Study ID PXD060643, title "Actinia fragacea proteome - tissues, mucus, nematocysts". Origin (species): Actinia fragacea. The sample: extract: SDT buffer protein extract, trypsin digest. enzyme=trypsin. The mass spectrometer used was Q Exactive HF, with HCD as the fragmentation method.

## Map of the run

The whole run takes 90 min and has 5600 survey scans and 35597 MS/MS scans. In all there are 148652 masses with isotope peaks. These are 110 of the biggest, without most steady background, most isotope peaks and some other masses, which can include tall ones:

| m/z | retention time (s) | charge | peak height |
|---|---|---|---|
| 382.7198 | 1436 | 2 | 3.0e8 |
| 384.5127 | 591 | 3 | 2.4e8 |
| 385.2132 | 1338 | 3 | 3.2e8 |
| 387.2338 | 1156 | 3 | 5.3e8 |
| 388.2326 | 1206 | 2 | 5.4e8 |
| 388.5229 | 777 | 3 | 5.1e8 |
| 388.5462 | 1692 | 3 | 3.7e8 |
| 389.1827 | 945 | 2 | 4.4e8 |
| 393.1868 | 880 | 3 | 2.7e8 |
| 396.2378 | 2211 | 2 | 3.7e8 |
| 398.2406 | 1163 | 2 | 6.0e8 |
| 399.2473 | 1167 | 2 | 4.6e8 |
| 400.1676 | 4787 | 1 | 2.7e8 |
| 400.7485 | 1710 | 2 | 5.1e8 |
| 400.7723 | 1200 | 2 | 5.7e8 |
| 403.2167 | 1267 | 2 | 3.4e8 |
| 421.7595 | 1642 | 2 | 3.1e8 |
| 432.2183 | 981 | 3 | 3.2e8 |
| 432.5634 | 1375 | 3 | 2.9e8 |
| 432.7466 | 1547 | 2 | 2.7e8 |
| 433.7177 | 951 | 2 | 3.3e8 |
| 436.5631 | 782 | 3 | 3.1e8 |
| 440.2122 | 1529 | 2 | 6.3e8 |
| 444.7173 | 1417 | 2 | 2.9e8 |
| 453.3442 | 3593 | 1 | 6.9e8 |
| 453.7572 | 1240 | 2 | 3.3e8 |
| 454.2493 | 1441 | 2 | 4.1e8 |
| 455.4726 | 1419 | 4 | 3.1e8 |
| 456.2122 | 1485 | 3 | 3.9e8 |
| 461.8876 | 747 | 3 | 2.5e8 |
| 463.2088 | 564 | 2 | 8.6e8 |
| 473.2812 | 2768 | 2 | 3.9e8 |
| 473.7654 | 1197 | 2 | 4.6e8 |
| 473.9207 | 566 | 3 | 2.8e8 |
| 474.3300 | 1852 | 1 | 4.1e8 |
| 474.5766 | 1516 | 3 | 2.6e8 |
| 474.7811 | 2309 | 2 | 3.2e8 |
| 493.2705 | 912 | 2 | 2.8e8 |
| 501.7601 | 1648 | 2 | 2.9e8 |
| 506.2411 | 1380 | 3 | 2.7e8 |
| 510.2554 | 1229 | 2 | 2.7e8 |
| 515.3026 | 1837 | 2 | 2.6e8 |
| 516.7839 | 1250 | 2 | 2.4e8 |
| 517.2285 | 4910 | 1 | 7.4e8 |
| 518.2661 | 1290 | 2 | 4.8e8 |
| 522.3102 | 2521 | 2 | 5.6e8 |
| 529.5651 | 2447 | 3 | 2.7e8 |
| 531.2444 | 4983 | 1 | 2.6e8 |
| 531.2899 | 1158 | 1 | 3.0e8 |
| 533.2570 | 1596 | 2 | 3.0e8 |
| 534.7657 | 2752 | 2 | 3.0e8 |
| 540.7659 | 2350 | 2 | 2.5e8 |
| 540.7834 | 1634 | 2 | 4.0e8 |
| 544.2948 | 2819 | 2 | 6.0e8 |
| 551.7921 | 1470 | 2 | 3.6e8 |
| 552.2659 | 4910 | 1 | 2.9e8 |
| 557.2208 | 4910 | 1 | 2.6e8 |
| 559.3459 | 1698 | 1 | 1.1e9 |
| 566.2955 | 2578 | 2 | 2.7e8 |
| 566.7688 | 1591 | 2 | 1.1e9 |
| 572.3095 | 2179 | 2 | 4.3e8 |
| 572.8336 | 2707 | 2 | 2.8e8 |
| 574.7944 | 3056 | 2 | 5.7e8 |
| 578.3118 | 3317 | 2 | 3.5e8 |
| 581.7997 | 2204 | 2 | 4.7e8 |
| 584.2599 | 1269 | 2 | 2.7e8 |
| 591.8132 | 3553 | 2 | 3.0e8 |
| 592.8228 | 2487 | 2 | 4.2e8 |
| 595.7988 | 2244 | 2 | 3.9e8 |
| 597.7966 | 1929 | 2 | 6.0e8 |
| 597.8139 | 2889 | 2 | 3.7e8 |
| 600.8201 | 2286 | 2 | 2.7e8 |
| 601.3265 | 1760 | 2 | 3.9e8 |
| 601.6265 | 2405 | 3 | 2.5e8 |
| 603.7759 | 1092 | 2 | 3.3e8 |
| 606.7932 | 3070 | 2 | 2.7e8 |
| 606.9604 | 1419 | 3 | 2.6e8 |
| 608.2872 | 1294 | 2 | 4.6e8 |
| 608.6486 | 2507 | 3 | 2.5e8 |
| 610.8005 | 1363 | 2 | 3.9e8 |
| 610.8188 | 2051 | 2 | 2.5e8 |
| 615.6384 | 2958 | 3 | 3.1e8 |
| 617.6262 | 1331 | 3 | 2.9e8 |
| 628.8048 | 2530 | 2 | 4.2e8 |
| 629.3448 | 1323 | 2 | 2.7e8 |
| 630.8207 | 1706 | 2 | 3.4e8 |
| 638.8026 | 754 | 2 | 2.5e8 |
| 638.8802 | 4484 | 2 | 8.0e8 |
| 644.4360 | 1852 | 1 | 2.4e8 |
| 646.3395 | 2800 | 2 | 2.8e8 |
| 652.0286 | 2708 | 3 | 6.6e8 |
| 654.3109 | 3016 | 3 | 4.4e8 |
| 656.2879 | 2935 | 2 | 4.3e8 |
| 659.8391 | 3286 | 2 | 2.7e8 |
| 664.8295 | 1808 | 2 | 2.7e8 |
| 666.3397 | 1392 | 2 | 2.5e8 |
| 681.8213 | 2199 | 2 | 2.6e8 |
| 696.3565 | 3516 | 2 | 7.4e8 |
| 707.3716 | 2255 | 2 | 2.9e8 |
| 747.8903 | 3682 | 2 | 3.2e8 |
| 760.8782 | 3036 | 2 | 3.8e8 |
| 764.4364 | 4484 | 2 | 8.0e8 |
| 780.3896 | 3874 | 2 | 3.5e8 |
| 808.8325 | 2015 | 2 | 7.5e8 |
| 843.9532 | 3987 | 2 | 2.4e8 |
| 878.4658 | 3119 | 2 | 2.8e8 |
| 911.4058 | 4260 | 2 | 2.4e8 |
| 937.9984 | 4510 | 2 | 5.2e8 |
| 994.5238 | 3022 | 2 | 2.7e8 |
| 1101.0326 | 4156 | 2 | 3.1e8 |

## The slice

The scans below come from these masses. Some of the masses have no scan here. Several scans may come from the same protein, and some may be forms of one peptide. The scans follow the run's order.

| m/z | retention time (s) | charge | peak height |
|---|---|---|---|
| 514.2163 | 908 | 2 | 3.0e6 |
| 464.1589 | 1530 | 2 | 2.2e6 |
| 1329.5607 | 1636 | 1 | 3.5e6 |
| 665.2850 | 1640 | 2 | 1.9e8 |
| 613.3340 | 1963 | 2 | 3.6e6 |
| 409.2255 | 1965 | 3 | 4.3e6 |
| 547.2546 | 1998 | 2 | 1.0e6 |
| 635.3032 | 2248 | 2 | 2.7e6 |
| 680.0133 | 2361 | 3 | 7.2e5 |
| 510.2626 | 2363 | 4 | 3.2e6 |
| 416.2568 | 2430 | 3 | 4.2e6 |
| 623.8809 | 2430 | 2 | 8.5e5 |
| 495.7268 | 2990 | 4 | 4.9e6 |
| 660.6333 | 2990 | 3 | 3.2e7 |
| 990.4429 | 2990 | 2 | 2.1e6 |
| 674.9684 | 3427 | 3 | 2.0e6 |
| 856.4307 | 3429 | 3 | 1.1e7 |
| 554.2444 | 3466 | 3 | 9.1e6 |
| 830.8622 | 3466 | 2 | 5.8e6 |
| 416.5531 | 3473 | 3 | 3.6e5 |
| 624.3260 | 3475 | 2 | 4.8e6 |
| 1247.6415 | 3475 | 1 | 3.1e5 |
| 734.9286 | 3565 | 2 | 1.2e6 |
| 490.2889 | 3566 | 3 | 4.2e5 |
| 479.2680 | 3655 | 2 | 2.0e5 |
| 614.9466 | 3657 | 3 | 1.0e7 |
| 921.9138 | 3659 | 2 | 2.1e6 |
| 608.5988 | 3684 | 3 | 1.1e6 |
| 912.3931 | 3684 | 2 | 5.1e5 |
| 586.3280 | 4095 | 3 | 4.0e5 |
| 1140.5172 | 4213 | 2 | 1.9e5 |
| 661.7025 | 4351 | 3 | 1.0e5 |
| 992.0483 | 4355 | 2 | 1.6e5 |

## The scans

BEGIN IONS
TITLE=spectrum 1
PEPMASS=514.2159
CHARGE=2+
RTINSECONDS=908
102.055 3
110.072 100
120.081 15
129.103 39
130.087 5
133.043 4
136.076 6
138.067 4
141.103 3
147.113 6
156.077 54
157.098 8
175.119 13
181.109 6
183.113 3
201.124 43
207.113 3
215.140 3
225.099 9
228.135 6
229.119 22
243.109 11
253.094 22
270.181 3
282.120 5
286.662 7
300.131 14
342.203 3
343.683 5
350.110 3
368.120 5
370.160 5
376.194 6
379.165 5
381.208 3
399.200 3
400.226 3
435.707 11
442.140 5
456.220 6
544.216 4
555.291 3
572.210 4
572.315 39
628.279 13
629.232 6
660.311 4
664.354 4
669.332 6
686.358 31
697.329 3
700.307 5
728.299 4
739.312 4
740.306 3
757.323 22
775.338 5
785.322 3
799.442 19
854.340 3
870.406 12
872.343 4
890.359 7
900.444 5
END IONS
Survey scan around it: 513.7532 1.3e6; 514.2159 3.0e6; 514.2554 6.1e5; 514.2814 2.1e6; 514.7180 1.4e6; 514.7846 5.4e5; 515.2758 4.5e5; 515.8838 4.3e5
Annotated peaks: y(1) +H (156.077), y(2) +S (243.109), y(3) +G (300.131), y(4) +V (399.200), y(5) +G (456.220), y(7) +GF (660.311), y(8) +D (775.338), y(9) +D (890.359), b(2) +HD (253.094), b(3) +D (368.120), b(5) +GF (572.210), b(6) +G (629.232), b(7) +V (728.299), b(8) +G (785.322), y(1)-H2O (138.067), y(3)-H2O (282.120), y(8)-H2O (757.323), y(8)-H2O 2+ (379.165), b(3)-H2O (350.110), b(9)-H2O (854.340), a(2) (225.099), a(5) (544.216), a(7) (700.307), GV-CO internal (129.103), GV internal (157.098), imm. H (110.072), imm. F (120.081)
Match: HDDGFGVGSH, firm
Source protein: Uncharacterized protein LOC116289070 (LOC116289070, A0A6P8H8J2, Actinia tenebrosa)

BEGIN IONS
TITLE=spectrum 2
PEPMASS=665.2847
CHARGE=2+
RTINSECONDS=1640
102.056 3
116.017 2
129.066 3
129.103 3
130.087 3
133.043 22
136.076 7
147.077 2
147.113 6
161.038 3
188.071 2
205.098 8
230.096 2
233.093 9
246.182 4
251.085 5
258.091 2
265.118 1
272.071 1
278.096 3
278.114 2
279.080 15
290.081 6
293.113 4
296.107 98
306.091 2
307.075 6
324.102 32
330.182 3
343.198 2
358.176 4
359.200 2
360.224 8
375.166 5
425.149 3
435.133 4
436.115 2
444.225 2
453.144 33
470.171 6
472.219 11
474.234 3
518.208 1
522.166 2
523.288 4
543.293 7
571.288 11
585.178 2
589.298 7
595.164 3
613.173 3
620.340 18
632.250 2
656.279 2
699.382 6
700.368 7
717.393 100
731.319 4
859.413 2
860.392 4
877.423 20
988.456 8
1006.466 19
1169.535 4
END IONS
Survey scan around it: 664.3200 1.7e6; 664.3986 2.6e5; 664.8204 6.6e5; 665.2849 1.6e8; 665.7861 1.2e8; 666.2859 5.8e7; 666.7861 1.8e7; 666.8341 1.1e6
Annotated peaks: y(1) +K (147.113), y(2) +V (246.182), y(3) +N (360.224), y(4) +Y (523.288), y(5) +P (620.340), y(6) +P (717.393), y(6) 2+ (359.200), y(7) +C[Carbamidomethyl] (877.423), y(8) +E (1006.466), y(9) +Y (1169.535), b(2) +C[Carbamidomethyl]Y (324.102), b(3) +E (453.144), b(4) +C[Carbamidomethyl] (613.173), y(1)-H2O (129.103), y(1)-NH3 (130.087), y(3)-NH3 (343.198), y(6)-NH3 (700.368), y(7)-NH3 (860.392), y(8)-H2O (988.456), b(2)-H2O (306.091), b(3)-H2O (435.133), b(4)-H2O (595.164), a(1) (133.043), a(2) (296.107), a(3) (425.149), a(4) (585.178), parent-H2O 2+ (656.279), C[Carbamidomethyl]P-CO internal (230.096), C[Carbamidomethyl]P internal (258.091), YE-CO internal (265.118), EC[Carbamidomethyl]-H2O internal (272.071), YN internal (278.114), EC[Carbamidomethyl] internal (290.081), YE internal (293.113), PPY internal (358.176), PYN internal (375.166), PPYN internal (472.219), PYNV internal (474.234), C[Carbamidomethyl]PPY internal (518.208), PPYNV internal (571.288), imm. E (102.056), imm. Y (136.076)
Match: C[Carbamidomethyl]YEC[Carbamidomethyl]PPYNVK, firm
Source protein: Uncharacterized protein LOC116289070 (LOC116289070, A0A6P8H8J2, Actinia tenebrosa)

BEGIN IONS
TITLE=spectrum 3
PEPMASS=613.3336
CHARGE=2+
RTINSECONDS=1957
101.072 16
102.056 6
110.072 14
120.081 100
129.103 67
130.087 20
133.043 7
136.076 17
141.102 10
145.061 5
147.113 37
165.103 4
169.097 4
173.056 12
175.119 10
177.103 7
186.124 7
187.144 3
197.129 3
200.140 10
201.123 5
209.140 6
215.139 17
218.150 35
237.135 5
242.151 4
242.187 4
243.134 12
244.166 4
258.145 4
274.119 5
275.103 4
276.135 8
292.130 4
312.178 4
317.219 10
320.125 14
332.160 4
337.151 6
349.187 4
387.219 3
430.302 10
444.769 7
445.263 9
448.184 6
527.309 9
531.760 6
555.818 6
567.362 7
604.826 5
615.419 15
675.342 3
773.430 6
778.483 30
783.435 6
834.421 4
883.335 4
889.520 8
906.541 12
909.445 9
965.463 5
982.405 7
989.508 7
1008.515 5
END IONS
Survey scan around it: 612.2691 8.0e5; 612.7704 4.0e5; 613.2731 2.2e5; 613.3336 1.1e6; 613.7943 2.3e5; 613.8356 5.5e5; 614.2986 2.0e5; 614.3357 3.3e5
Annotated peaks: y(1) +K (147.113), y(2) +A (218.150), y(3) +V (317.219), y(4) +L (430.302), y(5) +K[Carbamidomethyl] (615.419), y(6) +Y (778.483), y(7) +Q (906.541), y(8) 2+ +F (527.309), y(9) 2+ +G (555.818), b(2) +DG (173.056), b(3) +F (320.125), b(4) +Q (448.184), b(7) +YK[Carbamidomethyl]L (909.445), b(8) +V (1008.515), y(1)-H2O (129.103), y(1)-NH3 (130.087), y(2)-H2O (200.140), y(2)-NH3 (201.123), y(7)-NH3 (889.520), y(7)-NH3 2+ (445.263), a(2) (145.061), a(3) (292.130), parent-NH3 2+ (604.826), FQ internal (276.135), YK[Carbamidomethyl] internal (349.187), imm. Q (101.072), imm. F (120.081), imm. Y (136.076)
Match: DGFQYK[Carbamidomethyl]LVAK, good
Source protein: Uncharacterized protein LOC116289070 (LOC116289070, A0A6P8H8J2, Actinia tenebrosa)

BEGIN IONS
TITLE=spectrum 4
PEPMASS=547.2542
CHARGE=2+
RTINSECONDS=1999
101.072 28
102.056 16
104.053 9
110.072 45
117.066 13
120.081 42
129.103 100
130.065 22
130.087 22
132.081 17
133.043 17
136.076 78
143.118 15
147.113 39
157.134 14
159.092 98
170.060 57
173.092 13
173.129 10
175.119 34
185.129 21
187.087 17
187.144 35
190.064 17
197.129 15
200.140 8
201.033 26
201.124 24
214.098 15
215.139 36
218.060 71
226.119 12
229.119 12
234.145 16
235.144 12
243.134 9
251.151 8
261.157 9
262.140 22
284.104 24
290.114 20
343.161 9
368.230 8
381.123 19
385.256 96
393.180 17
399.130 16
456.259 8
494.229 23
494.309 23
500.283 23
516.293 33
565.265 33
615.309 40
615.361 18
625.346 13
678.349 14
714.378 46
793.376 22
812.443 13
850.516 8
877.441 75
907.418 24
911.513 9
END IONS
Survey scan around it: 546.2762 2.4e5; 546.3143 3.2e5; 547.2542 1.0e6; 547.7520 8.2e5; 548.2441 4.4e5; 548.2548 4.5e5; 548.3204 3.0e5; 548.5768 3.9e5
Annotated peaks: y(1) +K (147.113), y(2) +D (262.140), y(3) +M (393.180), y(4) +T (494.229), y(5) +A (565.265), y(6) +I (678.349), y(7) +D (793.376), y(8) +N (907.418), y(1)-H2O (129.103), y(1)-NH3 (130.087), b(2)-NH3 (284.104), b(3)-NH3 (399.130), NDI internal (343.161), imm. M (104.053), imm. W (159.092)
Match: WNDIATMDK, firm
Source protein: monoamine oxidase (LOC116294613, A0A6P8HP11, Actinia tenebrosa)

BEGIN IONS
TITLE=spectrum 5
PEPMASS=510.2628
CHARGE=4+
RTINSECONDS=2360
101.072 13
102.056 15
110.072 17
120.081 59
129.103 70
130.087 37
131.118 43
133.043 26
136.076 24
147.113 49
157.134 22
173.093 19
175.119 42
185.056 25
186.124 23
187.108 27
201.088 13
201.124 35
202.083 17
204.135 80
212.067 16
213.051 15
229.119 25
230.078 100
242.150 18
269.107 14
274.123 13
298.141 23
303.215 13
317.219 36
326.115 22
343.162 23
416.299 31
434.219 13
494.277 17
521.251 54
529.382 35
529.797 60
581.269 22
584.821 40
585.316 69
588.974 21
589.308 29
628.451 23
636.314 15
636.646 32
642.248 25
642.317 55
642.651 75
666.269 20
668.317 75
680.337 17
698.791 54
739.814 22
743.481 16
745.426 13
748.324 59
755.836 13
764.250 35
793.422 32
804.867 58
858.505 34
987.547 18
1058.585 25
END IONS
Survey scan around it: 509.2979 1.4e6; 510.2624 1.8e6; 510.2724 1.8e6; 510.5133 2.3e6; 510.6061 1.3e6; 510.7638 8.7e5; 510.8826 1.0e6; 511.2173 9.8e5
Annotated peaks: y(1) +K (147.113), y(2) +G (204.135), y(3) +L (317.219), y(13) 2+ (745.426), y(15) 3+ +C[Carbamidomethyl]D (588.974), y(16) 3+ +C[Carbamidomethyl] (642.317), b(2) +LC[Carbamidomethyl] (274.123), b(11) 2+ (698.791), b(13) 2+ +IV (804.867), y(1)-H2O (129.103), y(1)-NH3 (130.087), y(2)-H2O (186.124), y(2)-NH3 (187.108), ENV internal (343.162), imm. E (102.056), imm. H (110.072), imm. C(cam) (133.043), y(15) 3+ M+1 (589.308), y(16) 3+ M+1 (642.651)
Match: LC[Carbamidomethyl]C[Carbamidomethyl]DHENVRPDIVILGK, firm
Source protein: Ornithine aminotransferase (LOC116303457, A0A6P8IRH7, Actinia tenebrosa)

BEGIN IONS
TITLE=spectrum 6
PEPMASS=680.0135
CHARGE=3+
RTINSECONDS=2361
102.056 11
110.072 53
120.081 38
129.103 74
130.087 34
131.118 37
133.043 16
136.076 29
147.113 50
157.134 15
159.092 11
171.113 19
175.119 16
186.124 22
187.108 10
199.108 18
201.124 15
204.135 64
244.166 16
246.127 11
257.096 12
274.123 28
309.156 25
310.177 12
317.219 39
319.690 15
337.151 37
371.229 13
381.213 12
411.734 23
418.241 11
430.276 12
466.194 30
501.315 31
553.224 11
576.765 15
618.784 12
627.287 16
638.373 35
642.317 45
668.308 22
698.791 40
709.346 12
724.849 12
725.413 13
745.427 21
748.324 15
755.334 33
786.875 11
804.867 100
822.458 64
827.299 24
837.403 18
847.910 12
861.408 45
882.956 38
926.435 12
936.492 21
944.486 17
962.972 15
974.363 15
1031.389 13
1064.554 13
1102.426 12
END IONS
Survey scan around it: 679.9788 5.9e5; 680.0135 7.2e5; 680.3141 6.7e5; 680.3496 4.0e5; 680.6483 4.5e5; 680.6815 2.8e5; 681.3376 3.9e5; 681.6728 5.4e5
Same neutral mass as scan 5, at another charge and at about the same time. Recurring here: that scan's b(2), b(11) 2+, b(13) 2+, y(1), y(2), y(3), y(13) 2+ and y(16) 3+.
Annotated peaks: y(1) +K (147.113), y(2) +G (204.135), y(3) +L (317.219), y(13) 2+ (745.427), y(15) 2+ +C[Carbamidomethyl]D (882.956), y(16) 2+ +C[Carbamidomethyl] (962.972), y(16) 3+ (642.317), b(2) +LC[Carbamidomethyl] (274.123), b(11) 2+ (698.791), b(12) 2+ +I (755.334), b(13) 2+ +V (804.867), b(14) 2+ +I (861.408), y(1)-H2O (129.103), y(1)-NH3 (130.087), y(2)-H2O (186.124), y(2)-NH3 (187.108), a(2) (246.127), imm. E (102.056), imm. H (110.072), imm. C(cam) (133.043)
Match: LC[Carbamidomethyl]C[Carbamidomethyl]DHENVRPDIVILGK, firm
Source protein: Ornithine aminotransferase (LOC116303457, A0A6P8IRH7, Actinia tenebrosa)

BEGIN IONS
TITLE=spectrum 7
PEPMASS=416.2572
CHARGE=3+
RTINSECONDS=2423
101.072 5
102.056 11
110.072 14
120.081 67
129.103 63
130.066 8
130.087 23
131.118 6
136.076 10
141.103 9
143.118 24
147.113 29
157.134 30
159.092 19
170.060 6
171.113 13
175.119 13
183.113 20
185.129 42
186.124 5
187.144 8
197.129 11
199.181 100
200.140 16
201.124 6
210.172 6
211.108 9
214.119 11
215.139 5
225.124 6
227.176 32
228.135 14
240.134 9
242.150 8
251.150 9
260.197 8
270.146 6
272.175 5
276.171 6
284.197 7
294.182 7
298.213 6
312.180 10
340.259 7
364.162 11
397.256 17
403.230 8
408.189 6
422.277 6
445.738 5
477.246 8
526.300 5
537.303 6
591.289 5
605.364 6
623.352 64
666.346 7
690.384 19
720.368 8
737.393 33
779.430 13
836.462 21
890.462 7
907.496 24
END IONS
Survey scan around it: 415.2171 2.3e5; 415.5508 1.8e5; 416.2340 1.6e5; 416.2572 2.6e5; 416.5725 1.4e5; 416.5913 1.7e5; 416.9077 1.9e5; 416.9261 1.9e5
Annotated peaks: y(1) +K (147.113), y(2) +L (260.197), y(3) +H (397.256), y(4) +E (526.300), y(5) +P (623.352), y(5) 2+ (312.180), y(6) +N (737.393), y(7) +V (836.462), y(8) +A (907.496), b(2) +LI (227.176), b(3) +L (340.259), y(1)-H2O (129.103), y(1)-NH3 (130.087), y(6)-NH3 (720.368), y(8)-NH3 2+ (445.738), a(2) (199.181), AV-CO internal (143.118), LA-CO internal (157.134), AV internal (171.113), LA internal (185.129), VN-CO internal (186.124), VN internal (214.119), HL internal (251.150), LAV internal (284.197), ILA internal (298.213), PEH internal (364.162), PEHL internal (477.246), imm. E (102.056), imm. H (110.072)
Match: LILAVNPEHLK, firm
Source protein: monoamine oxidase (LOC116294613, A0A6P8HP11, Actinia tenebrosa)

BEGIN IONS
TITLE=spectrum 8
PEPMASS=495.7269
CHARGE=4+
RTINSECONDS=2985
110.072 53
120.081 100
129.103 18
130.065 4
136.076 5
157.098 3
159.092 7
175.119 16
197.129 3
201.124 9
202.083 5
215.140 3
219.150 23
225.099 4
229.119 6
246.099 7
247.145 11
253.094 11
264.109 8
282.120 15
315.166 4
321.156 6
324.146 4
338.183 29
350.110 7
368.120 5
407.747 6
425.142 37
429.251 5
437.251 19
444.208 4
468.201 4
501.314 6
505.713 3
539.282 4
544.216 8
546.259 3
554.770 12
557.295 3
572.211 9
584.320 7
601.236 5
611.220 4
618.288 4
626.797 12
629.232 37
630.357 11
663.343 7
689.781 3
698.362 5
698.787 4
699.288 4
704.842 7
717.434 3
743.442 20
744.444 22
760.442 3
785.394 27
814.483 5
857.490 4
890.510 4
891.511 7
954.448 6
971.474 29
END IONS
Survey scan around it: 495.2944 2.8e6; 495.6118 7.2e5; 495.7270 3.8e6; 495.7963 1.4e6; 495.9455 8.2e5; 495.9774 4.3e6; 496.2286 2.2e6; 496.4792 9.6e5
Against scan 1, this peptide measures about 952.46 Da heavier. Shared peaks include scan 1's b(2), b(3), b(5) and b(6).
Annotated peaks: y(1) +R (175.119), y(2) +Y (338.183), y(3) +V (437.251), y(4) +F (584.320), y(5) +N (698.362), y(6) +S (785.394), y(7) +W (971.474), y(8) 2+ +H (554.770), y(10) 2+ +GS (626.797), y(12) 2+ +GV (704.842), b(2) +HD (253.094), b(3) +D (368.120), b(4) +G (425.142), b(5) +F (572.211), b(6) +G (629.232), b(13) 2+ (698.787), y(2)-NH3 (321.156), y(7)-NH3 (954.448), y(8)-NH3 2+ (546.259), y(10)-NH3 2+ (618.288), b(3)-H2O (350.110), b(6)-H2O (611.220), b(13)-H2O 2+ (689.781), a(2) (225.099), a(5) (544.216), a(6) (601.236), GV-CO internal (129.103), GV internal (157.098), SN internal (202.083), GSH-H2O internal (264.109), GSH internal (282.120), HW internal (324.146), GSHW internal (468.201), imm. H (110.072), imm. F (120.081), imm. Y (136.076), imm. W (159.092), b(13) 2+ M+1 (699.288)
Match: HDDGFGVGSHWSNFVYR, firm
Source protein: Uncharacterized protein LOC116289070 (LOC116289070, A0A6P8H8J2, Actinia tenebrosa)
Probably co-isolated: VFLENVIR, charge 2, m/z 495.29; its peaks: b(2) (247.145), y(4) (501.314), y(5) (630.357), y(6) (743.442), y(7) (890.510)

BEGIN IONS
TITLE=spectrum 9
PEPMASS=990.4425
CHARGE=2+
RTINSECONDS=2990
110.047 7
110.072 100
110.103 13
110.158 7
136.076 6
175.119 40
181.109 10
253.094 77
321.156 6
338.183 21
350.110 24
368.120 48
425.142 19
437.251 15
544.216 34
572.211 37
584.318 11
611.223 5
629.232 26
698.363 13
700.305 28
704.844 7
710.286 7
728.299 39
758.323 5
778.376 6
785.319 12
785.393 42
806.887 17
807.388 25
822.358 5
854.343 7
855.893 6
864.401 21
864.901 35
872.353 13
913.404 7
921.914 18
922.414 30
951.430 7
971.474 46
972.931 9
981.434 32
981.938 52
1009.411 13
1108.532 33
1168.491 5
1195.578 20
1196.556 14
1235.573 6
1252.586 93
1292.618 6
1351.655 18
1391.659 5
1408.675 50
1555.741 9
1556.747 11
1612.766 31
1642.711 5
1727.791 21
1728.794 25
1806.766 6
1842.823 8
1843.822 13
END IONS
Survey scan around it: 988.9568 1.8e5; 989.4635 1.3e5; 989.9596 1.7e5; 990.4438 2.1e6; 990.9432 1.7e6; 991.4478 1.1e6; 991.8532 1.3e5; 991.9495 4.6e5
The same neutral mass as scan 8, in a different charge state and at about the same time. The peaks in common include scan 8's y(1), y(2), y(3), y(4), y(5), y(6), y(7) and y(12) 2+.
Annotated peaks: y(1) +R (175.119), y(2) +Y (338.183), y(3) +V (437.251), y(4) +F (584.318), y(5) +N (698.363), y(6) +S (785.393), y(7) +W (971.474), y(8) +H (1108.532), y(10) +GS (1252.586), y(11) +V (1351.655), y(12) +G (1408.675), y(12) 2+ (704.844), y(13) +F (1555.741), y(13) 2+ (778.376), y(14) +G (1612.766), y(14) 2+ (806.887), y(15) +D (1727.791), y(15) 2+ (864.401), y(16) +D (1842.823), y(16) 2+ (921.914), b(2) +HD (253.094), b(3) +D (368.120), b(4) +G (425.142), b(5) +F (572.211), b(6) +G (629.232), b(7) +V (728.299), b(8) +G (785.319), b(9) +S (872.353), b(10) +H (1009.411), b(15) (1642.711), y(2)-NH3 (321.156), y(12)-NH3 (1391.659), y(15)-NH3 2+ (855.893), y(16)-NH3 2+ (913.404), b(3)-H2O (350.110), b(6)-H2O (611.223), b(7)-H2O (710.286), b(9)-H2O (854.343), a(5) (544.216), a(7) (700.305), parent-H2O 2+ (981.434), parent-NH3 2+ (981.938), imm. H (110.072), imm. Y (136.076), y(14) 2+ M+1 (807.388), y(15) 2+ M+1 (864.901), y(16) 2+ M+1 (922.414), y(13) M+1 (1556.747), y(15) M+1 (1728.794), y(16) M+1 (1843.822)
Match: HDDGFGVGSHWSNFVYR, firm
Source protein: Uncharacterized protein LOC116289070 (LOC116289070, A0A6P8H8J2, Actinia tenebrosa)

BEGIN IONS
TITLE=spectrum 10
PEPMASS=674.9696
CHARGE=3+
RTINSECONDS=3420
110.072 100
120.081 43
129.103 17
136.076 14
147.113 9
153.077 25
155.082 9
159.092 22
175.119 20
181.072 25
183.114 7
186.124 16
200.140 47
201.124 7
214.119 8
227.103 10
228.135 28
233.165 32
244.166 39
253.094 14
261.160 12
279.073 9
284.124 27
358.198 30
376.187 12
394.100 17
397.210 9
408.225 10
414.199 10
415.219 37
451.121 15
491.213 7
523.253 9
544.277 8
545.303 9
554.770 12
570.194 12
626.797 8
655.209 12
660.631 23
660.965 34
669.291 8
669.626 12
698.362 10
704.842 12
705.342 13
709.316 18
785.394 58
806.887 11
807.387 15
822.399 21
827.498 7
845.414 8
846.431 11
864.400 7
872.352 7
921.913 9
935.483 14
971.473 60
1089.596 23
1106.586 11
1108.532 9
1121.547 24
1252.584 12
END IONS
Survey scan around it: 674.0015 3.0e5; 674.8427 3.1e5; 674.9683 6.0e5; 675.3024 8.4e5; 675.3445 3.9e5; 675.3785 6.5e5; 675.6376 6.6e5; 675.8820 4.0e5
Against scan 8, the neutral mass is about 43.01 Da heavier. Shared peaks include that scan's y(1), y(5), y(6), y(7), y(8) 2+, y(10) 2+ and y(12) 2+.
Annotated peaks: y(1) +R (175.119), y(5) (698.362), y(6) +S (785.394), y(7) +W (971.473), y(8) +H (1108.532), y(8) 2+ (554.770), y(10) +GS (1252.584), y(10) 2+ (626.797), y(12) 2+ +GV (704.842), y(14) 2+ +GF (806.887), y(15) 2+ +D (864.400), y(16) 2+ +D (921.913), b(1) +[Carbamyl]-H (181.072), a(1) (153.077), parent-NH3 3+ (669.291), GVG internal (214.119), imm. H (110.072), imm. F (120.081), imm. Y (136.076), imm. W (159.092), parent-NH3 3+ M+1 (669.626), y(12) 2+ M+1 (705.342), y(14) 2+ M+1 (807.387)
Match: [Carbamyl]-HDDGFGVGSHWSNFVYR, good
Source protein: Uncharacterized protein LOC116289070 (LOC116289070, A0A6P8H8J2, Actinia tenebrosa)

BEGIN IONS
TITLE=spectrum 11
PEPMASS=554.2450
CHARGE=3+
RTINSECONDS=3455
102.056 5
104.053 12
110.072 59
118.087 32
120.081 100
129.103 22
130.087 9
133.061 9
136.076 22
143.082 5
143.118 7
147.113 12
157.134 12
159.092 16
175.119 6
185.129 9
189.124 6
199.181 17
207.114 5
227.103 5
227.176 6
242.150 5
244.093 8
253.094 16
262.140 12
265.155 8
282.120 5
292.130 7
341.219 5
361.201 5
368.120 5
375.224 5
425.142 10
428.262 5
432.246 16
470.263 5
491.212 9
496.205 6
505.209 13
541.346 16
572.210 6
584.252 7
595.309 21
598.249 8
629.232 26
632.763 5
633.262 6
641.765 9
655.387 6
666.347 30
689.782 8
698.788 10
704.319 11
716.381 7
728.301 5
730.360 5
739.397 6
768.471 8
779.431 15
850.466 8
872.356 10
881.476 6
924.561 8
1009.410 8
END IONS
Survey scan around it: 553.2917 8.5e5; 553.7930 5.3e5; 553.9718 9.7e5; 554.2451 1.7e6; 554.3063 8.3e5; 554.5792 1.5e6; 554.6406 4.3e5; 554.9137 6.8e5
Against scan 9, this peptide measures about 319.16 Da lighter. The peaks in common include scan 9's b(2), b(3), b(4), b(5), b(6), b(7), b(9) and b(10). Moved by the same mass: scan 9's y(4) to 265.155 (y(2) here).
Annotated peaks: y(1) +V (118.087), y(2) +F (265.155), b(2) +HD (253.094), b(3) +D (368.120), b(4) +G (425.142), b(5) +F (572.210), b(6) +G (629.232), b(7) +V (728.301), b(9) +GS (872.356), b(10) +H (1009.410), b(10) 2+ (505.209), b(11) 2+ +W (598.249), b(12) 2+ +S (641.765), b(13) 2+ +N (698.788), b(10)-H2O 2+ (496.205), b(12)-H2O 2+ (632.763), b(13)-H2O 2+ (689.782), GSH internal (282.120), imm. H (110.072), imm. F (120.081), imm. W (159.092), b(12)-H2O 2+ M+1 (633.262)
Match: HDDGFGVGSHWSNFV, firm
Source protein: Uncharacterized protein LOC116289070 (LOC116289070, A0A6P8H8J2, Actinia tenebrosa)

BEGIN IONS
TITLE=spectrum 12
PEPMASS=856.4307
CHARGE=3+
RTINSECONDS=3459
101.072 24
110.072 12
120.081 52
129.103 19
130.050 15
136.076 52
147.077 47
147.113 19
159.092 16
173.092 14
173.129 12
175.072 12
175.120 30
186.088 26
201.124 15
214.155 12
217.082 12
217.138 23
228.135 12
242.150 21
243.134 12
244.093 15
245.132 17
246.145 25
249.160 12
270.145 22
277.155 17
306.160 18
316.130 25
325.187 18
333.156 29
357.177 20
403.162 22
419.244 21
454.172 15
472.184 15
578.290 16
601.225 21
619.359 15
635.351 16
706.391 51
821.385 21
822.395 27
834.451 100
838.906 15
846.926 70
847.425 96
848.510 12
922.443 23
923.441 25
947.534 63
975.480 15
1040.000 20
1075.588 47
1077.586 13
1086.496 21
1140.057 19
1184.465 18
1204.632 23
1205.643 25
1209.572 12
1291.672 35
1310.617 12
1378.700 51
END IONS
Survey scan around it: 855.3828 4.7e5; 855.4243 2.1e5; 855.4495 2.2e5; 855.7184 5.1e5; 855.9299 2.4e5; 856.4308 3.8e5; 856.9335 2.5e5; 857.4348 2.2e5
Annotated peaks: none made
Match: unknown

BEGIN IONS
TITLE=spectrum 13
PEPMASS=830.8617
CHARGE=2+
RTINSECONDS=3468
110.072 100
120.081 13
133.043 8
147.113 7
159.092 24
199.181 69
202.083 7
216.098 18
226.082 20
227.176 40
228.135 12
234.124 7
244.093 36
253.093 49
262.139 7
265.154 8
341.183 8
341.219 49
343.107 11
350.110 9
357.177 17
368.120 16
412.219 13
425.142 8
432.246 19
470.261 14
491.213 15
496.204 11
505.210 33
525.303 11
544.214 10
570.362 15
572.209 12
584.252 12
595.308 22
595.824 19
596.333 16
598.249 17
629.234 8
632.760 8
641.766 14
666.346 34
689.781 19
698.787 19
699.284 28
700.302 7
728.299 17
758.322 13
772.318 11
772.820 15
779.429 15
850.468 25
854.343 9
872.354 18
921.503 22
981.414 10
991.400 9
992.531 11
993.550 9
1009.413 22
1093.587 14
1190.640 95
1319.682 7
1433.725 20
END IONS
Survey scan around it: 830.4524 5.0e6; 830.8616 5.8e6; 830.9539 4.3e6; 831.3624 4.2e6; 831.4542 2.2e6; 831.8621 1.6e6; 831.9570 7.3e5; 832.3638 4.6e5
The same neutral mass as scan 11, at another charge and at about the same time. The peaks in common include that scan's b(7), b(9), b(10), b(10) 2+, b(11) 2+, b(12) 2+, b(13) 2+ and y(2).
Annotated peaks: y(2) +FV (265.154), b(2) +HD (253.093), b(3) +D (368.120), b(4) +G (425.142), b(5) +F (572.209), b(6) +G (629.234), b(7) +V (728.299), b(9) +GS (872.354), b(10) +H (1009.413), b(10) 2+ (505.210), b(11) 2+ +W (598.249), b(12) 2+ +S (641.766), b(13) 2+ +N (698.787), b(14) 2+ +F (772.318), b(3)-H2O (350.110), b(9)-H2O (854.343), b(10)-H2O (991.400), b(10)-H2O 2+ (496.204), b(12)-H2O 2+ (632.760), b(13)-H2O 2+ (689.781), a(5) (544.214), a(7) (700.302), a(10) (981.414), imm. H (110.072), imm. F (120.081), imm. W (159.092), b(13) 2+ M+1 (699.284), b(14) 2+ M+1 (772.820)
Match: HDDGFGVGSHWSNFV, firm
Source protein: Uncharacterized protein LOC116289070 (LOC116289070, A0A6P8H8J2, Actinia tenebrosa)

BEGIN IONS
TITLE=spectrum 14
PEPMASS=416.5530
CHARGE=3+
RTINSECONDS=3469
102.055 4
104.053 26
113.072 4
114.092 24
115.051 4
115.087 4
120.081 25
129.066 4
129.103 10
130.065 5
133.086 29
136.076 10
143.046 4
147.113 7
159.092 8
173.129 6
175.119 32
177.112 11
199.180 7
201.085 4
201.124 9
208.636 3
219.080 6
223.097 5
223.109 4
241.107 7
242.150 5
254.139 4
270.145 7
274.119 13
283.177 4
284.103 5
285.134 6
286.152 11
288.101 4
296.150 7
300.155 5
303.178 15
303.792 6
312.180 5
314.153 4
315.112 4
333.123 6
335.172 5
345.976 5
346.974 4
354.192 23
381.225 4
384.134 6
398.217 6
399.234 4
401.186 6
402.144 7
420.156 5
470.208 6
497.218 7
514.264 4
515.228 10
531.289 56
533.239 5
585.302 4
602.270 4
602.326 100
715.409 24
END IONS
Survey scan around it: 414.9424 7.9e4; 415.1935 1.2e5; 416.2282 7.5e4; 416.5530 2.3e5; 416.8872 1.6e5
Annotated peaks: y(1) +R (175.119), y(2) +Q (303.178), y(3) 2+ +L (208.636), y(4) +N[Deamidated] (531.289), y(5) +A (602.326), y(6) +I (715.409), b(2) +GG (115.051), b(4) +MS (333.123), b(5) +S (420.156), b(6) +I (533.239), y(2)-NH3 (286.152), y(3)-NH3 (399.234), y(4)-NH3 (514.264), y(5)-NH3 (585.302), b(4)-H2O (315.112), b(5)-H2O (402.144), b(6)-H2O (515.228), SI-CO internal (173.129), SI internal (201.124), MS internal (219.080), LQ internal (242.150), IAN[Deamidated] internal (300.155), imm. M (104.053)
Match: GGMSSIIAN[Deamidated]LQR, firm
Source protein: monoamine oxidase (LOC116294613, A0A6P8HP11, Actinia tenebrosa)

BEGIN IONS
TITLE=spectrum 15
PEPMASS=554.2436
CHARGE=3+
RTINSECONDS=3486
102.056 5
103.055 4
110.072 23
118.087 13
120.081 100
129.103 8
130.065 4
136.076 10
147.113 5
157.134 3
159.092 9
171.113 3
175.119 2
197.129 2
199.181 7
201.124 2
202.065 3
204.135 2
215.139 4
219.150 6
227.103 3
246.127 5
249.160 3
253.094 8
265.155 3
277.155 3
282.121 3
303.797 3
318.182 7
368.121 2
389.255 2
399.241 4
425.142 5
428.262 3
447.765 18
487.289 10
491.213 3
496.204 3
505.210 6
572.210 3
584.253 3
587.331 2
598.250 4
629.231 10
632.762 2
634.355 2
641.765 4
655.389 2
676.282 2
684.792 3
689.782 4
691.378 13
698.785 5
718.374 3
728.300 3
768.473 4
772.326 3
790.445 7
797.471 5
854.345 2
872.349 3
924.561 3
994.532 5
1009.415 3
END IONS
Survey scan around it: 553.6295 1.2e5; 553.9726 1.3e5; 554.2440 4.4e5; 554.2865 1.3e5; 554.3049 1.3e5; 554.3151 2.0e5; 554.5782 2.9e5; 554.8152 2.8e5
Same neutral mass as scan 13, in a different charge state and at about the same time. Shared peaks include that scan's b(9), b(10), b(10) 2+, b(11) 2+, b(12) 2+, b(13) 2+, b(14) 2+ and y(2).
Annotated peaks: y(1) +V (118.087), y(2) +F (265.155), b(2) +HD (253.094), b(3) +D (368.121), b(4) +G (425.142), b(5) +F (572.210), b(6) +G (629.231), b(7) +V (728.300), b(9) +GS (872.349), b(10) +H (1009.415), b(10) 2+ (505.210), b(11) 2+ +W (598.250), b(12) 2+ +S (641.765), b(13) 2+ +N (698.785), b(14) 2+ +F (772.326), b(9)-H2O (854.345), b(10)-H2O 2+ (496.204), b(12)-H2O 2+ (632.762), b(13)-H2O 2+ (689.782), GSH internal (282.121), imm. H (110.072), imm. F (120.081), imm. W (159.092)
Match: HDDGFGVGSHWSNFV, firm
Source protein: Uncharacterized protein LOC116289070 (LOC116289070, A0A6P8H8J2, Actinia tenebrosa)

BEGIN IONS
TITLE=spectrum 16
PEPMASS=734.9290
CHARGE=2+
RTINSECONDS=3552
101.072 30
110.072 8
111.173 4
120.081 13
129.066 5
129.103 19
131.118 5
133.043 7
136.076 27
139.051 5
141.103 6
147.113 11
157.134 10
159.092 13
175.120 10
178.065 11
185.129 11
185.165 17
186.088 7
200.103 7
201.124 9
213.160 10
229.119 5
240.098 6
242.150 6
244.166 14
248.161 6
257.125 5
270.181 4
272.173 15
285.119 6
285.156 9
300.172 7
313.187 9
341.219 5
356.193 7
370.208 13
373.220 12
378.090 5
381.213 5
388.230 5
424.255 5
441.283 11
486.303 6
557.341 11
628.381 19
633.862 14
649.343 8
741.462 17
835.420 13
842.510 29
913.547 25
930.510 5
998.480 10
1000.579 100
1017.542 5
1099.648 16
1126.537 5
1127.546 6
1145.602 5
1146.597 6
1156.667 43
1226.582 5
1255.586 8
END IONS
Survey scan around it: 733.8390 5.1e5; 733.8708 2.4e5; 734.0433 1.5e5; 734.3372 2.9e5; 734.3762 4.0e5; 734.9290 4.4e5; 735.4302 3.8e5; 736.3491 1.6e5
Annotated peaks: y(1) +R (175.120), y(2) +P (272.173), y(3) +T (373.220), y(4) +L (486.303), y(5) +A (557.341), y(6) +A (628.381), y(7) +L (741.462), y(8) +T (842.510), y(9) +A (913.547), y(10) +S (1000.579), y(11) +V (1099.648), y(12) +G (1156.667), b(2) +LA (185.129), b(3) +Q (313.187), b(4) +G (370.208), y(3)-NH3 (356.193), y(13)-H2O 2+ (633.862), a(2) (157.134), QG internal (186.088), AQ internal (200.103), AQG internal (257.125), QGV internal (285.156), imm. Q (101.072)
Match: LAQGVSATLAALTPR, firm
Source protein: Serine/threonine-protein phosphatase 6 regulatory subunit 3-like (LOC116301048, A0A6P8IGW5, Actinia tenebrosa)

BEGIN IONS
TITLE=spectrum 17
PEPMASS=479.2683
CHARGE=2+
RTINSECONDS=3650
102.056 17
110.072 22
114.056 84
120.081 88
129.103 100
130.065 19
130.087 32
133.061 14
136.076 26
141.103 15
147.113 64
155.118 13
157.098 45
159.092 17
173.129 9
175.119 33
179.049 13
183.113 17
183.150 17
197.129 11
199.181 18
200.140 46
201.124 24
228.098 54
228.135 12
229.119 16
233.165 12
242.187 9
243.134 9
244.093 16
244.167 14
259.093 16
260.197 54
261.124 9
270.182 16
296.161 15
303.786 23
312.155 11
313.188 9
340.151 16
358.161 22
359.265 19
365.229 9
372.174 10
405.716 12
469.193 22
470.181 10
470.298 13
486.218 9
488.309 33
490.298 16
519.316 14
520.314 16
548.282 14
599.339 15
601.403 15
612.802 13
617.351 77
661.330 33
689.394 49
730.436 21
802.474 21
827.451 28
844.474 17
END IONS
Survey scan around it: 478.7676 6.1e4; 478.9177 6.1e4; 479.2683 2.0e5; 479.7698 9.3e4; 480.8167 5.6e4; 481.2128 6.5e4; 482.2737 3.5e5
Annotated peaks: y(1) +K (147.113), y(2) +L (260.197), y(3) +V (359.265), y(4) +E (488.309), y(5) +E (617.351), y(6) +I (730.436), y(7) +N (844.474), b(1) +[Acetyl]-A (114.056), b(2) +N (228.098), y(1)-H2O (129.103), y(1)-NH3 (130.087), y(2)-H2O (242.187), y(4)-H2O (470.298), y(5)-H2O (599.339), y(7)-NH3 (827.451), a(3) (313.188), EEV-H2O internal (340.151), EEV internal (358.161), IEE internal (372.174), NIEE internal (486.218), imm. E (102.056)
Match: [Acetyl]-ANIEEVLK, firm
Source protein: Uncharacterized protein LOC116295668 (LOC116295668, A0A6P8HVQ5, Actinia tenebrosa)

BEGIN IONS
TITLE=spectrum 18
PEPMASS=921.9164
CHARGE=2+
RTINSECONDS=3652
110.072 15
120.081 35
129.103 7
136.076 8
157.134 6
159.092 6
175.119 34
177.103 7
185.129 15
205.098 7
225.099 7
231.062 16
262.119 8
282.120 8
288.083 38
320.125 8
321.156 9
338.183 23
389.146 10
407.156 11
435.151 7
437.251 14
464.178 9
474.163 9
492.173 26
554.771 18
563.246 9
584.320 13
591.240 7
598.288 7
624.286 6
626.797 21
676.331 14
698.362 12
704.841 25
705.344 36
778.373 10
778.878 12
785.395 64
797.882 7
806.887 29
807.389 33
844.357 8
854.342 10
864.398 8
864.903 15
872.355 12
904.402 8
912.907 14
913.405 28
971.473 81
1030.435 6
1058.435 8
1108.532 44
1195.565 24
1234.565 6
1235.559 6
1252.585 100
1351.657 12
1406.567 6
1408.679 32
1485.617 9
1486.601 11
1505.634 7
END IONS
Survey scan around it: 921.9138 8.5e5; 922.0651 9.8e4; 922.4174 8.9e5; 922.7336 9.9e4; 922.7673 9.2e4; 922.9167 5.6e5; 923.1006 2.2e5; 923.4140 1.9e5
Compared with scan 9, this peptide measures about 137.05 Da lighter. Shared peaks include that scan's y(8), y(10), y(11), y(12), y(12) 2+, y(13) 2+, y(14) 2+ and y(15) 2+. Shifted by that mass: that scan's b(3) to 231.062 (b(2) here), b(4) to 288.083 (b(3) here), b(5) to 435.151 (b(4) here), b(6) to 492.173 (b(5) here), b(7) to 591.240 (b(6) here).
Annotated peaks: y(1) +R (175.119), y(2) +Y (338.183), y(3) +V (437.251), y(4) +F (584.320), y(5) +N (698.362), y(6) +S (785.395), y(7) +W (971.473), y(8) +H (1108.532), y(8) 2+ (554.771), y(9) +S (1195.565), y(9) 2+ (598.288), y(10) +G (1252.585), y(10) 2+ (626.797), y(11) +V (1351.657), y(11) 2+ (676.331), y(12) +G (1408.679), y(12) 2+ (704.841), y(13) 2+ +F (778.373), y(14) 2+ +G (806.887), y(15) 2+ +D (864.398), b(2) +DD (231.062), b(3) +G (288.083), b(4) +F (435.151), b(5) +G (492.173), b(6) +V (591.240), b(9) +GSH (872.355), b(10) +W (1058.435), b(13) +SNF (1406.567), b(14) +V (1505.634), y(2)-NH3 (321.156), y(10)-H2O (1234.565), y(10)-NH3 (1235.559), y(14)-H2O 2+ (797.882), b(5)-H2O (474.163), b(9)-H2O (854.342), a(4) (407.156), a(5) (464.178), a(6) (563.246), a(9) (844.357), a(10) (1030.435), parent-H2O 2+ (912.907), parent-NH3 2+ (913.405), GF-CO internal (177.103), GF internal (205.098), SH internal (225.099), NF internal (262.119), GSH internal (282.120), DGF internal (320.125), imm. H (110.072), imm. F (120.081), imm. Y (136.076), imm. W (159.092), y(12) 2+ M+1 (705.344), y(13) 2+ M+1 (778.878), y(14) 2+ M+1 (807.389), y(15) 2+ M+1 (864.903)
Match: DDGFGVGSHWSNFVYR, firm
Source protein: Uncharacterized protein LOC116289070 (LOC116289070, A0A6P8H8J2, Actinia tenebrosa)

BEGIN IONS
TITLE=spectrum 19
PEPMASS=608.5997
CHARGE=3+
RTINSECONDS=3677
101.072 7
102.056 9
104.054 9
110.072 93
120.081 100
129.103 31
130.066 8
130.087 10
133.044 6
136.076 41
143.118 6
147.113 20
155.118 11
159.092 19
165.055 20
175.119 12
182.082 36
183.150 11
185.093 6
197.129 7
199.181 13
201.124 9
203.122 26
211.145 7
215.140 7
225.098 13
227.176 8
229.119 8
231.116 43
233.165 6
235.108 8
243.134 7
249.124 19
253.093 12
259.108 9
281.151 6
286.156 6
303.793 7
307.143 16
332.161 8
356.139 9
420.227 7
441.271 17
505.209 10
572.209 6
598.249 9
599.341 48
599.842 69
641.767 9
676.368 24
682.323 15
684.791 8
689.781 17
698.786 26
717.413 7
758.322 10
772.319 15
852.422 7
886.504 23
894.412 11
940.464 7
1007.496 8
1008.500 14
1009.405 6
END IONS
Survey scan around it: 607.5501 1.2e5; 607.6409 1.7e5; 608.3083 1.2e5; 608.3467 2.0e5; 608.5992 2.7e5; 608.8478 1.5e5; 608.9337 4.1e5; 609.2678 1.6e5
Against scan 9, the neutral mass is about 156.09 Da lighter. Shared peaks include that scan's b(2), b(5) and b(10). Moved by the same mass: scan 9's y(3) to 281.151 (y(2) here).
Annotated peaks: y(1) +Y (182.082), y(2) +V (281.151), b(2) +HD (253.093), b(5) +DGF (572.209), b(10) (1009.405), b(10) 2+ (505.209), b(11) 2+ +W (598.249), b(12) 2+ +S (641.767), b(13) 2+ +N (698.786), b(14) 2+ +F (772.319), b(13)-H2O 2+ (689.781), a(2) (225.098), imm. H (110.072), imm. F (120.081), imm. Y (136.076), imm. W (159.092)
Match: HDDGFGVGSHWSNFVY, firm
Source protein: Uncharacterized protein LOC116289070 (LOC116289070, A0A6P8H8J2, Actinia tenebrosa)

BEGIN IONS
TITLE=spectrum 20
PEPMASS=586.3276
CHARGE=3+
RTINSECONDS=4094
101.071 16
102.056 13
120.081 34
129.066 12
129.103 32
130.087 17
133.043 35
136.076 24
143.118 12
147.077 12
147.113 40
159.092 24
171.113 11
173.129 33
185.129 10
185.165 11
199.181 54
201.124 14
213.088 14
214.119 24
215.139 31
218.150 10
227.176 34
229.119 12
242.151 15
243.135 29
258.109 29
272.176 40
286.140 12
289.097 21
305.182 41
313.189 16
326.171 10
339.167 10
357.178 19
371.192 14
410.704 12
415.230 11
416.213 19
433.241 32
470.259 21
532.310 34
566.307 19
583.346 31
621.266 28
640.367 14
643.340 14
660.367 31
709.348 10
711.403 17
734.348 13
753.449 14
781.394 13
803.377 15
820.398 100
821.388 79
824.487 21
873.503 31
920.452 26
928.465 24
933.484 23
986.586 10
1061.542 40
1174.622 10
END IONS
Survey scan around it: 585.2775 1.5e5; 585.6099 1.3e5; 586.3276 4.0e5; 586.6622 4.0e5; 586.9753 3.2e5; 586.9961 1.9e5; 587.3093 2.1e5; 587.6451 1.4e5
Annotated peaks: y(1) +K (147.113), y(3) +GT (305.182), y(4) +Q (433.241), y(5) +V (532.310), y(6) +Q (660.367), y(7) +C[Carbamidomethyl] (820.398), y(7) 2+ (410.704), y(8) +L (933.484), y(10) +GA (1061.542), y(11) +L (1174.622), b(2) +IL (227.176), b(6) (583.346), b(8) +LG (753.449), b(9) +A (824.487), y(1)-H2O (129.103), y(1)-NH3 (130.087), y(4)-H2O (415.230), y(4)-NH3 (416.213), y(6)-NH3 (643.340), y(7)-NH3 (803.377), a(2) (199.181), LAG internal (242.151), AGE internal (258.109), GEV internal (286.140), AGEV internal (357.178), LAGE internal (371.192), imm. Q (101.071), imm. E (102.056), imm. C(cam) (133.043)
Match: ILAGEVLGALC[Carbamidomethyl]QVQGTK, firm
Source protein: Uncharacterized protein LOC116295668 (LOC116295668, A0A6P8HVQ5, Actinia tenebrosa)

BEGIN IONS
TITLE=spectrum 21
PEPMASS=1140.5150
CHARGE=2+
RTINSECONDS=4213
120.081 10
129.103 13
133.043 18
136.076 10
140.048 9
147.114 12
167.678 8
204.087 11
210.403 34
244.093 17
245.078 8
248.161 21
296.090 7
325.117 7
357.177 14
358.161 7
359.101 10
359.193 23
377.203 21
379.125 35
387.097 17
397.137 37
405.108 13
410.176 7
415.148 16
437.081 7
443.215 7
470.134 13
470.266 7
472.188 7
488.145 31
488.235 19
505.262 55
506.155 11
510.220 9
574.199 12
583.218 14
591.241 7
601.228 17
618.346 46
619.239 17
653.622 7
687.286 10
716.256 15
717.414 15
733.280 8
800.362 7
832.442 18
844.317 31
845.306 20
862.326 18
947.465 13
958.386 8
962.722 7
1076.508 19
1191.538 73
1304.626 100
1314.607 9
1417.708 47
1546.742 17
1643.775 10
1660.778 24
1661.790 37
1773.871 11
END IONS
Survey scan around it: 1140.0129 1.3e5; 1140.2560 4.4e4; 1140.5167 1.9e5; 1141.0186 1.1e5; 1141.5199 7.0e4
Annotated peaks: y(1) +K (147.114), y(2) +T (248.161), y(3) +E (377.203), y(4) +Q (505.262), y(5) +I (618.346), y(6) +V (717.414), y(7) +D (832.442), y(8) +D (947.465), y(9) +E (1076.508), y(10) +D (1191.538), y(11) +L (1304.626), y(12) +I (1417.708), y(13) +E (1546.742), y(14) +N (1660.778), y(15) +L (1773.871), b(2) +ED (245.078), b(3) +C[Carbamidomethyl] (405.108), b(4) +T (506.155), b(5) +L (619.239), b(6) +N (733.280), b(7) +E (862.326), y(1)-H2O (129.103), y(3)-H2O (359.193), y(4)-NH3 (488.235), y(14)-NH3 (1643.775), b(3)-H2O (387.097), b(4)-H2O (488.145), b(5)-H2O (601.228), b(6)-NH3 (716.256), b(7)-H2O (844.317), b(7)-NH3 (845.306), b(8)-NH3 (958.386), a(5) (591.241), NE internal (244.093), LNE internal (357.177), LDE internal (358.161), DDVI internal (443.215), imm. C(cam) (133.043), y(14) M+1 (1661.790)
Match: EDC[Carbamidomethyl]TLNEILDEDDVIQETK as its M+1 isotope, firm
Source protein: Serine/threonine-protein phosphatase 6 regulatory subunit 3-like (LOC116301048, A0A6P8IGW5, Actinia tenebrosa)

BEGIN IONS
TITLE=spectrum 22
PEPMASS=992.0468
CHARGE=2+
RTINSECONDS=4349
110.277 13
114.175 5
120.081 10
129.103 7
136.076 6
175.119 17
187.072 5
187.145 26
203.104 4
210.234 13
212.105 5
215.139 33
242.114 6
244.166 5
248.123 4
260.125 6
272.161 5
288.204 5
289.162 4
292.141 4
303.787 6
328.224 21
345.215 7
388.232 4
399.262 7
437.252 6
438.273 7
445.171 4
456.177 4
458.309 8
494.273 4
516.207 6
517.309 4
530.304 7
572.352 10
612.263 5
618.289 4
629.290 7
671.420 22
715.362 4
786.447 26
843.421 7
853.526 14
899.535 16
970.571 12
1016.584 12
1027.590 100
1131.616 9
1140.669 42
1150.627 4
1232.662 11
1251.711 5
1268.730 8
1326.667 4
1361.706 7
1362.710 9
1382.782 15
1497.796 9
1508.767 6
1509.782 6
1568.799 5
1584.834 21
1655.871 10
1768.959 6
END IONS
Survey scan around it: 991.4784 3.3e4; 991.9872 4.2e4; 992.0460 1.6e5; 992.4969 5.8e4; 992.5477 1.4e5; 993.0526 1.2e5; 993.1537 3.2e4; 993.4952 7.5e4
Annotated peaks: y(1) +R (175.119), y(2) +L (288.204), y(4) +GL (458.309), y(5) +N (572.352), y(6) +V (671.420), y(7) +D (786.447), y(8) +I (899.535), y(9) +A (970.571), y(10) +G (1027.590), y(11) +I (1140.669), y(12) +Q (1268.730), y(13) +N (1382.782), y(14) +D (1497.796), y(15) +S (1584.834), y(16) +A (1655.871), y(17) +L (1768.959), b(2) +TI (215.139), b(3) +L (328.224), b(4) +A (399.262), b(7) +SDN (715.362), b(8) +Q (843.421), y(12)-NH3 (1251.711), b(15)-NH3 (1508.767), a(2) (187.145), LAS internal (272.161), SDNQ internal (445.171), b(15)-NH3 M+1 (1509.782)
Match: TILASDNQIGAIDVNGLLR, firm
Source protein: Leucine-rich repeat-containing protein 40-like (LOC116300675, A0A6P8IFH9, Actinia tenebrosa)

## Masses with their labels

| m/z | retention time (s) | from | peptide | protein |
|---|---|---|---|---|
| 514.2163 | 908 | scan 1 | HDDGFGVGSH | Uncharacterized protein LOC116289070 (A0A6P8H8J2) |
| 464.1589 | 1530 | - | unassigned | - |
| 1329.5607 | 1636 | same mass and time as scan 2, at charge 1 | C[Carbamidomethyl]YEC[Carbamidomethyl]PPYNVK | Uncharacterized protein LOC116289070 (A0A6P8H8J2) |
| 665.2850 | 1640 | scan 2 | C[Carbamidomethyl]YEC[Carbamidomethyl]PPYNVK | Uncharacterized protein LOC116289070 (A0A6P8H8J2) |
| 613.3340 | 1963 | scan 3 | DGFQYK[Carbamidomethyl]LVAK | Uncharacterized protein LOC116289070 (A0A6P8H8J2) |
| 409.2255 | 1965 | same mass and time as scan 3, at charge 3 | DGFQYK[Carbamidomethyl]LVAK | Uncharacterized protein LOC116289070 (A0A6P8H8J2) |
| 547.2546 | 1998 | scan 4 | WNDIATMDK | monoamine oxidase (A0A6P8HP11) |
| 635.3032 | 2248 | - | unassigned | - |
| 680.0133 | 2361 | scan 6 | LC[Carbamidomethyl]C[Carbamidomethyl]DHENVRPDIVILGK | Ornithine aminotransferase (A0A6P8IRH7) |
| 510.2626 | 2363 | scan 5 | LC[Carbamidomethyl]C[Carbamidomethyl]DHENVRPDIVILGK | Ornithine aminotransferase (A0A6P8IRH7) |
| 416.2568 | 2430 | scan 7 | LILAVNPEHLK | monoamine oxidase (A0A6P8HP11) |
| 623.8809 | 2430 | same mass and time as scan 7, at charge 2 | LILAVNPEHLK | monoamine oxidase (A0A6P8HP11) |
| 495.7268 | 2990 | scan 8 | HDDGFGVGSHWSNFVYR | Uncharacterized protein LOC116289070 (A0A6P8H8J2) |
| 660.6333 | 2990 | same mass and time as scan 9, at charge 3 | HDDGFGVGSHWSNFVYR | Uncharacterized protein LOC116289070 (A0A6P8H8J2) |
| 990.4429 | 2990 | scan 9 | HDDGFGVGSHWSNFVYR | Uncharacterized protein LOC116289070 (A0A6P8H8J2) |
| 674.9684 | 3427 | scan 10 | [Carbamyl]-HDDGFGVGSHWSNFVYR | Uncharacterized protein LOC116289070 (A0A6P8H8J2) |
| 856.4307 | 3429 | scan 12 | unassigned | - |
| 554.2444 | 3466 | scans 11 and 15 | HDDGFGVGSHWSNFV | Uncharacterized protein LOC116289070 (A0A6P8H8J2) |
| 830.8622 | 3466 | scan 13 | HDDGFGVGSHWSNFV | Uncharacterized protein LOC116289070 (A0A6P8H8J2) |
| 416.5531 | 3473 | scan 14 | GGMSSIIAN[Deamidated]LQR | monoamine oxidase (A0A6P8HP11) |
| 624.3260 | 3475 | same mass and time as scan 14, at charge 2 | GGMSSIIAN[Deamidated]LQR | monoamine oxidase (A0A6P8HP11) |
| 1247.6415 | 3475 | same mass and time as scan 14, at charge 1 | GGMSSIIAN[Deamidated]LQR | monoamine oxidase (A0A6P8HP11) |
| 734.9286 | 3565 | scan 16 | LAQGVSATLAALTPR | Serine/threonine-protein phosphatase 6 regulatory subunit 3-like (A0A6P8IGW5) |
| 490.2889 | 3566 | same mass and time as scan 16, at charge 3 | LAQGVSATLAALTPR | Serine/threonine-protein phosphatase 6 regulatory subunit 3-like (A0A6P8IGW5) |
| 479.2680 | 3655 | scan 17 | [Acetyl]-ANIEEVLK | Uncharacterized protein LOC116295668 (A0A6P8HVQ5) |
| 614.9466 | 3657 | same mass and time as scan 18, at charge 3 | DDGFGVGSHWSNFVYR | Uncharacterized protein LOC116289070 (A0A6P8H8J2) |
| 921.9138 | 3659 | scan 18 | DDGFGVGSHWSNFVYR | Uncharacterized protein LOC116289070 (A0A6P8H8J2) |
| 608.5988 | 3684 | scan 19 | HDDGFGVGSHWSNFVY | Uncharacterized protein LOC116289070 (A0A6P8H8J2) |
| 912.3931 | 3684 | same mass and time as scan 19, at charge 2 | HDDGFGVGSHWSNFVY | Uncharacterized protein LOC116289070 (A0A6P8H8J2) |
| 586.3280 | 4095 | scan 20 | ILAGEVLGALC[Carbamidomethyl]QVQGTK | Uncharacterized protein LOC116295668 (A0A6P8HVQ5) |
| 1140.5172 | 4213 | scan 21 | EDC[Carbamidomethyl]TLNEILDEDDVIQETK as its M+1 isotope | Serine/threonine-protein phosphatase 6 regulatory subunit 3-like (A0A6P8IGW5) |
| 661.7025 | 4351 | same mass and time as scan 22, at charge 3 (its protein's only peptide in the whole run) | TILASDNQIGAIDVNGLLR | Leucine-rich repeat-containing protein 40-like (A0A6P8IFH9) (rests on one peptide) |
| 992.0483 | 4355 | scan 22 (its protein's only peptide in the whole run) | TILASDNQIGAIDVNGLLR | Leucine-rich repeat-containing protein 40-like (A0A6P8IFH9) (rests on one peptide) |

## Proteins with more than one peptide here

- Scans 1, 2, 3, 8, 9, 10, 11, 13, 15, 18 and 19: 7 peptides of Uncharacterized protein LOC116289070 (LOC116289070, A0A6P8H8J2, Actinia tenebrosa). These scans cover residues 207-223, 233-242 and 246-255 of its 265 residues.
- Scans 4, 7 and 14: 3 peptides of monoamine oxidase (LOC116294613, A0A6P8HP11, Actinia tenebrosa). These scans cover residues 228-239, 278-288 and 377-385 of its 508 residues.
- Scans 16 and 21: 2 peptides of Serine/threonine-protein phosphatase 6 regulatory subunit 3-like (LOC116301048, A0A6P8IGW5, Actinia tenebrosa). These scans cover residues 20-38 and 299-313 of its 994 residues.
- Scans 17 and 20: 2 peptides of Uncharacterized protein LOC116295668 (LOC116295668, A0A6P8HVQ5, Actinia tenebrosa). These scans cover residues 2-9 and 105-121 of its 688 residues.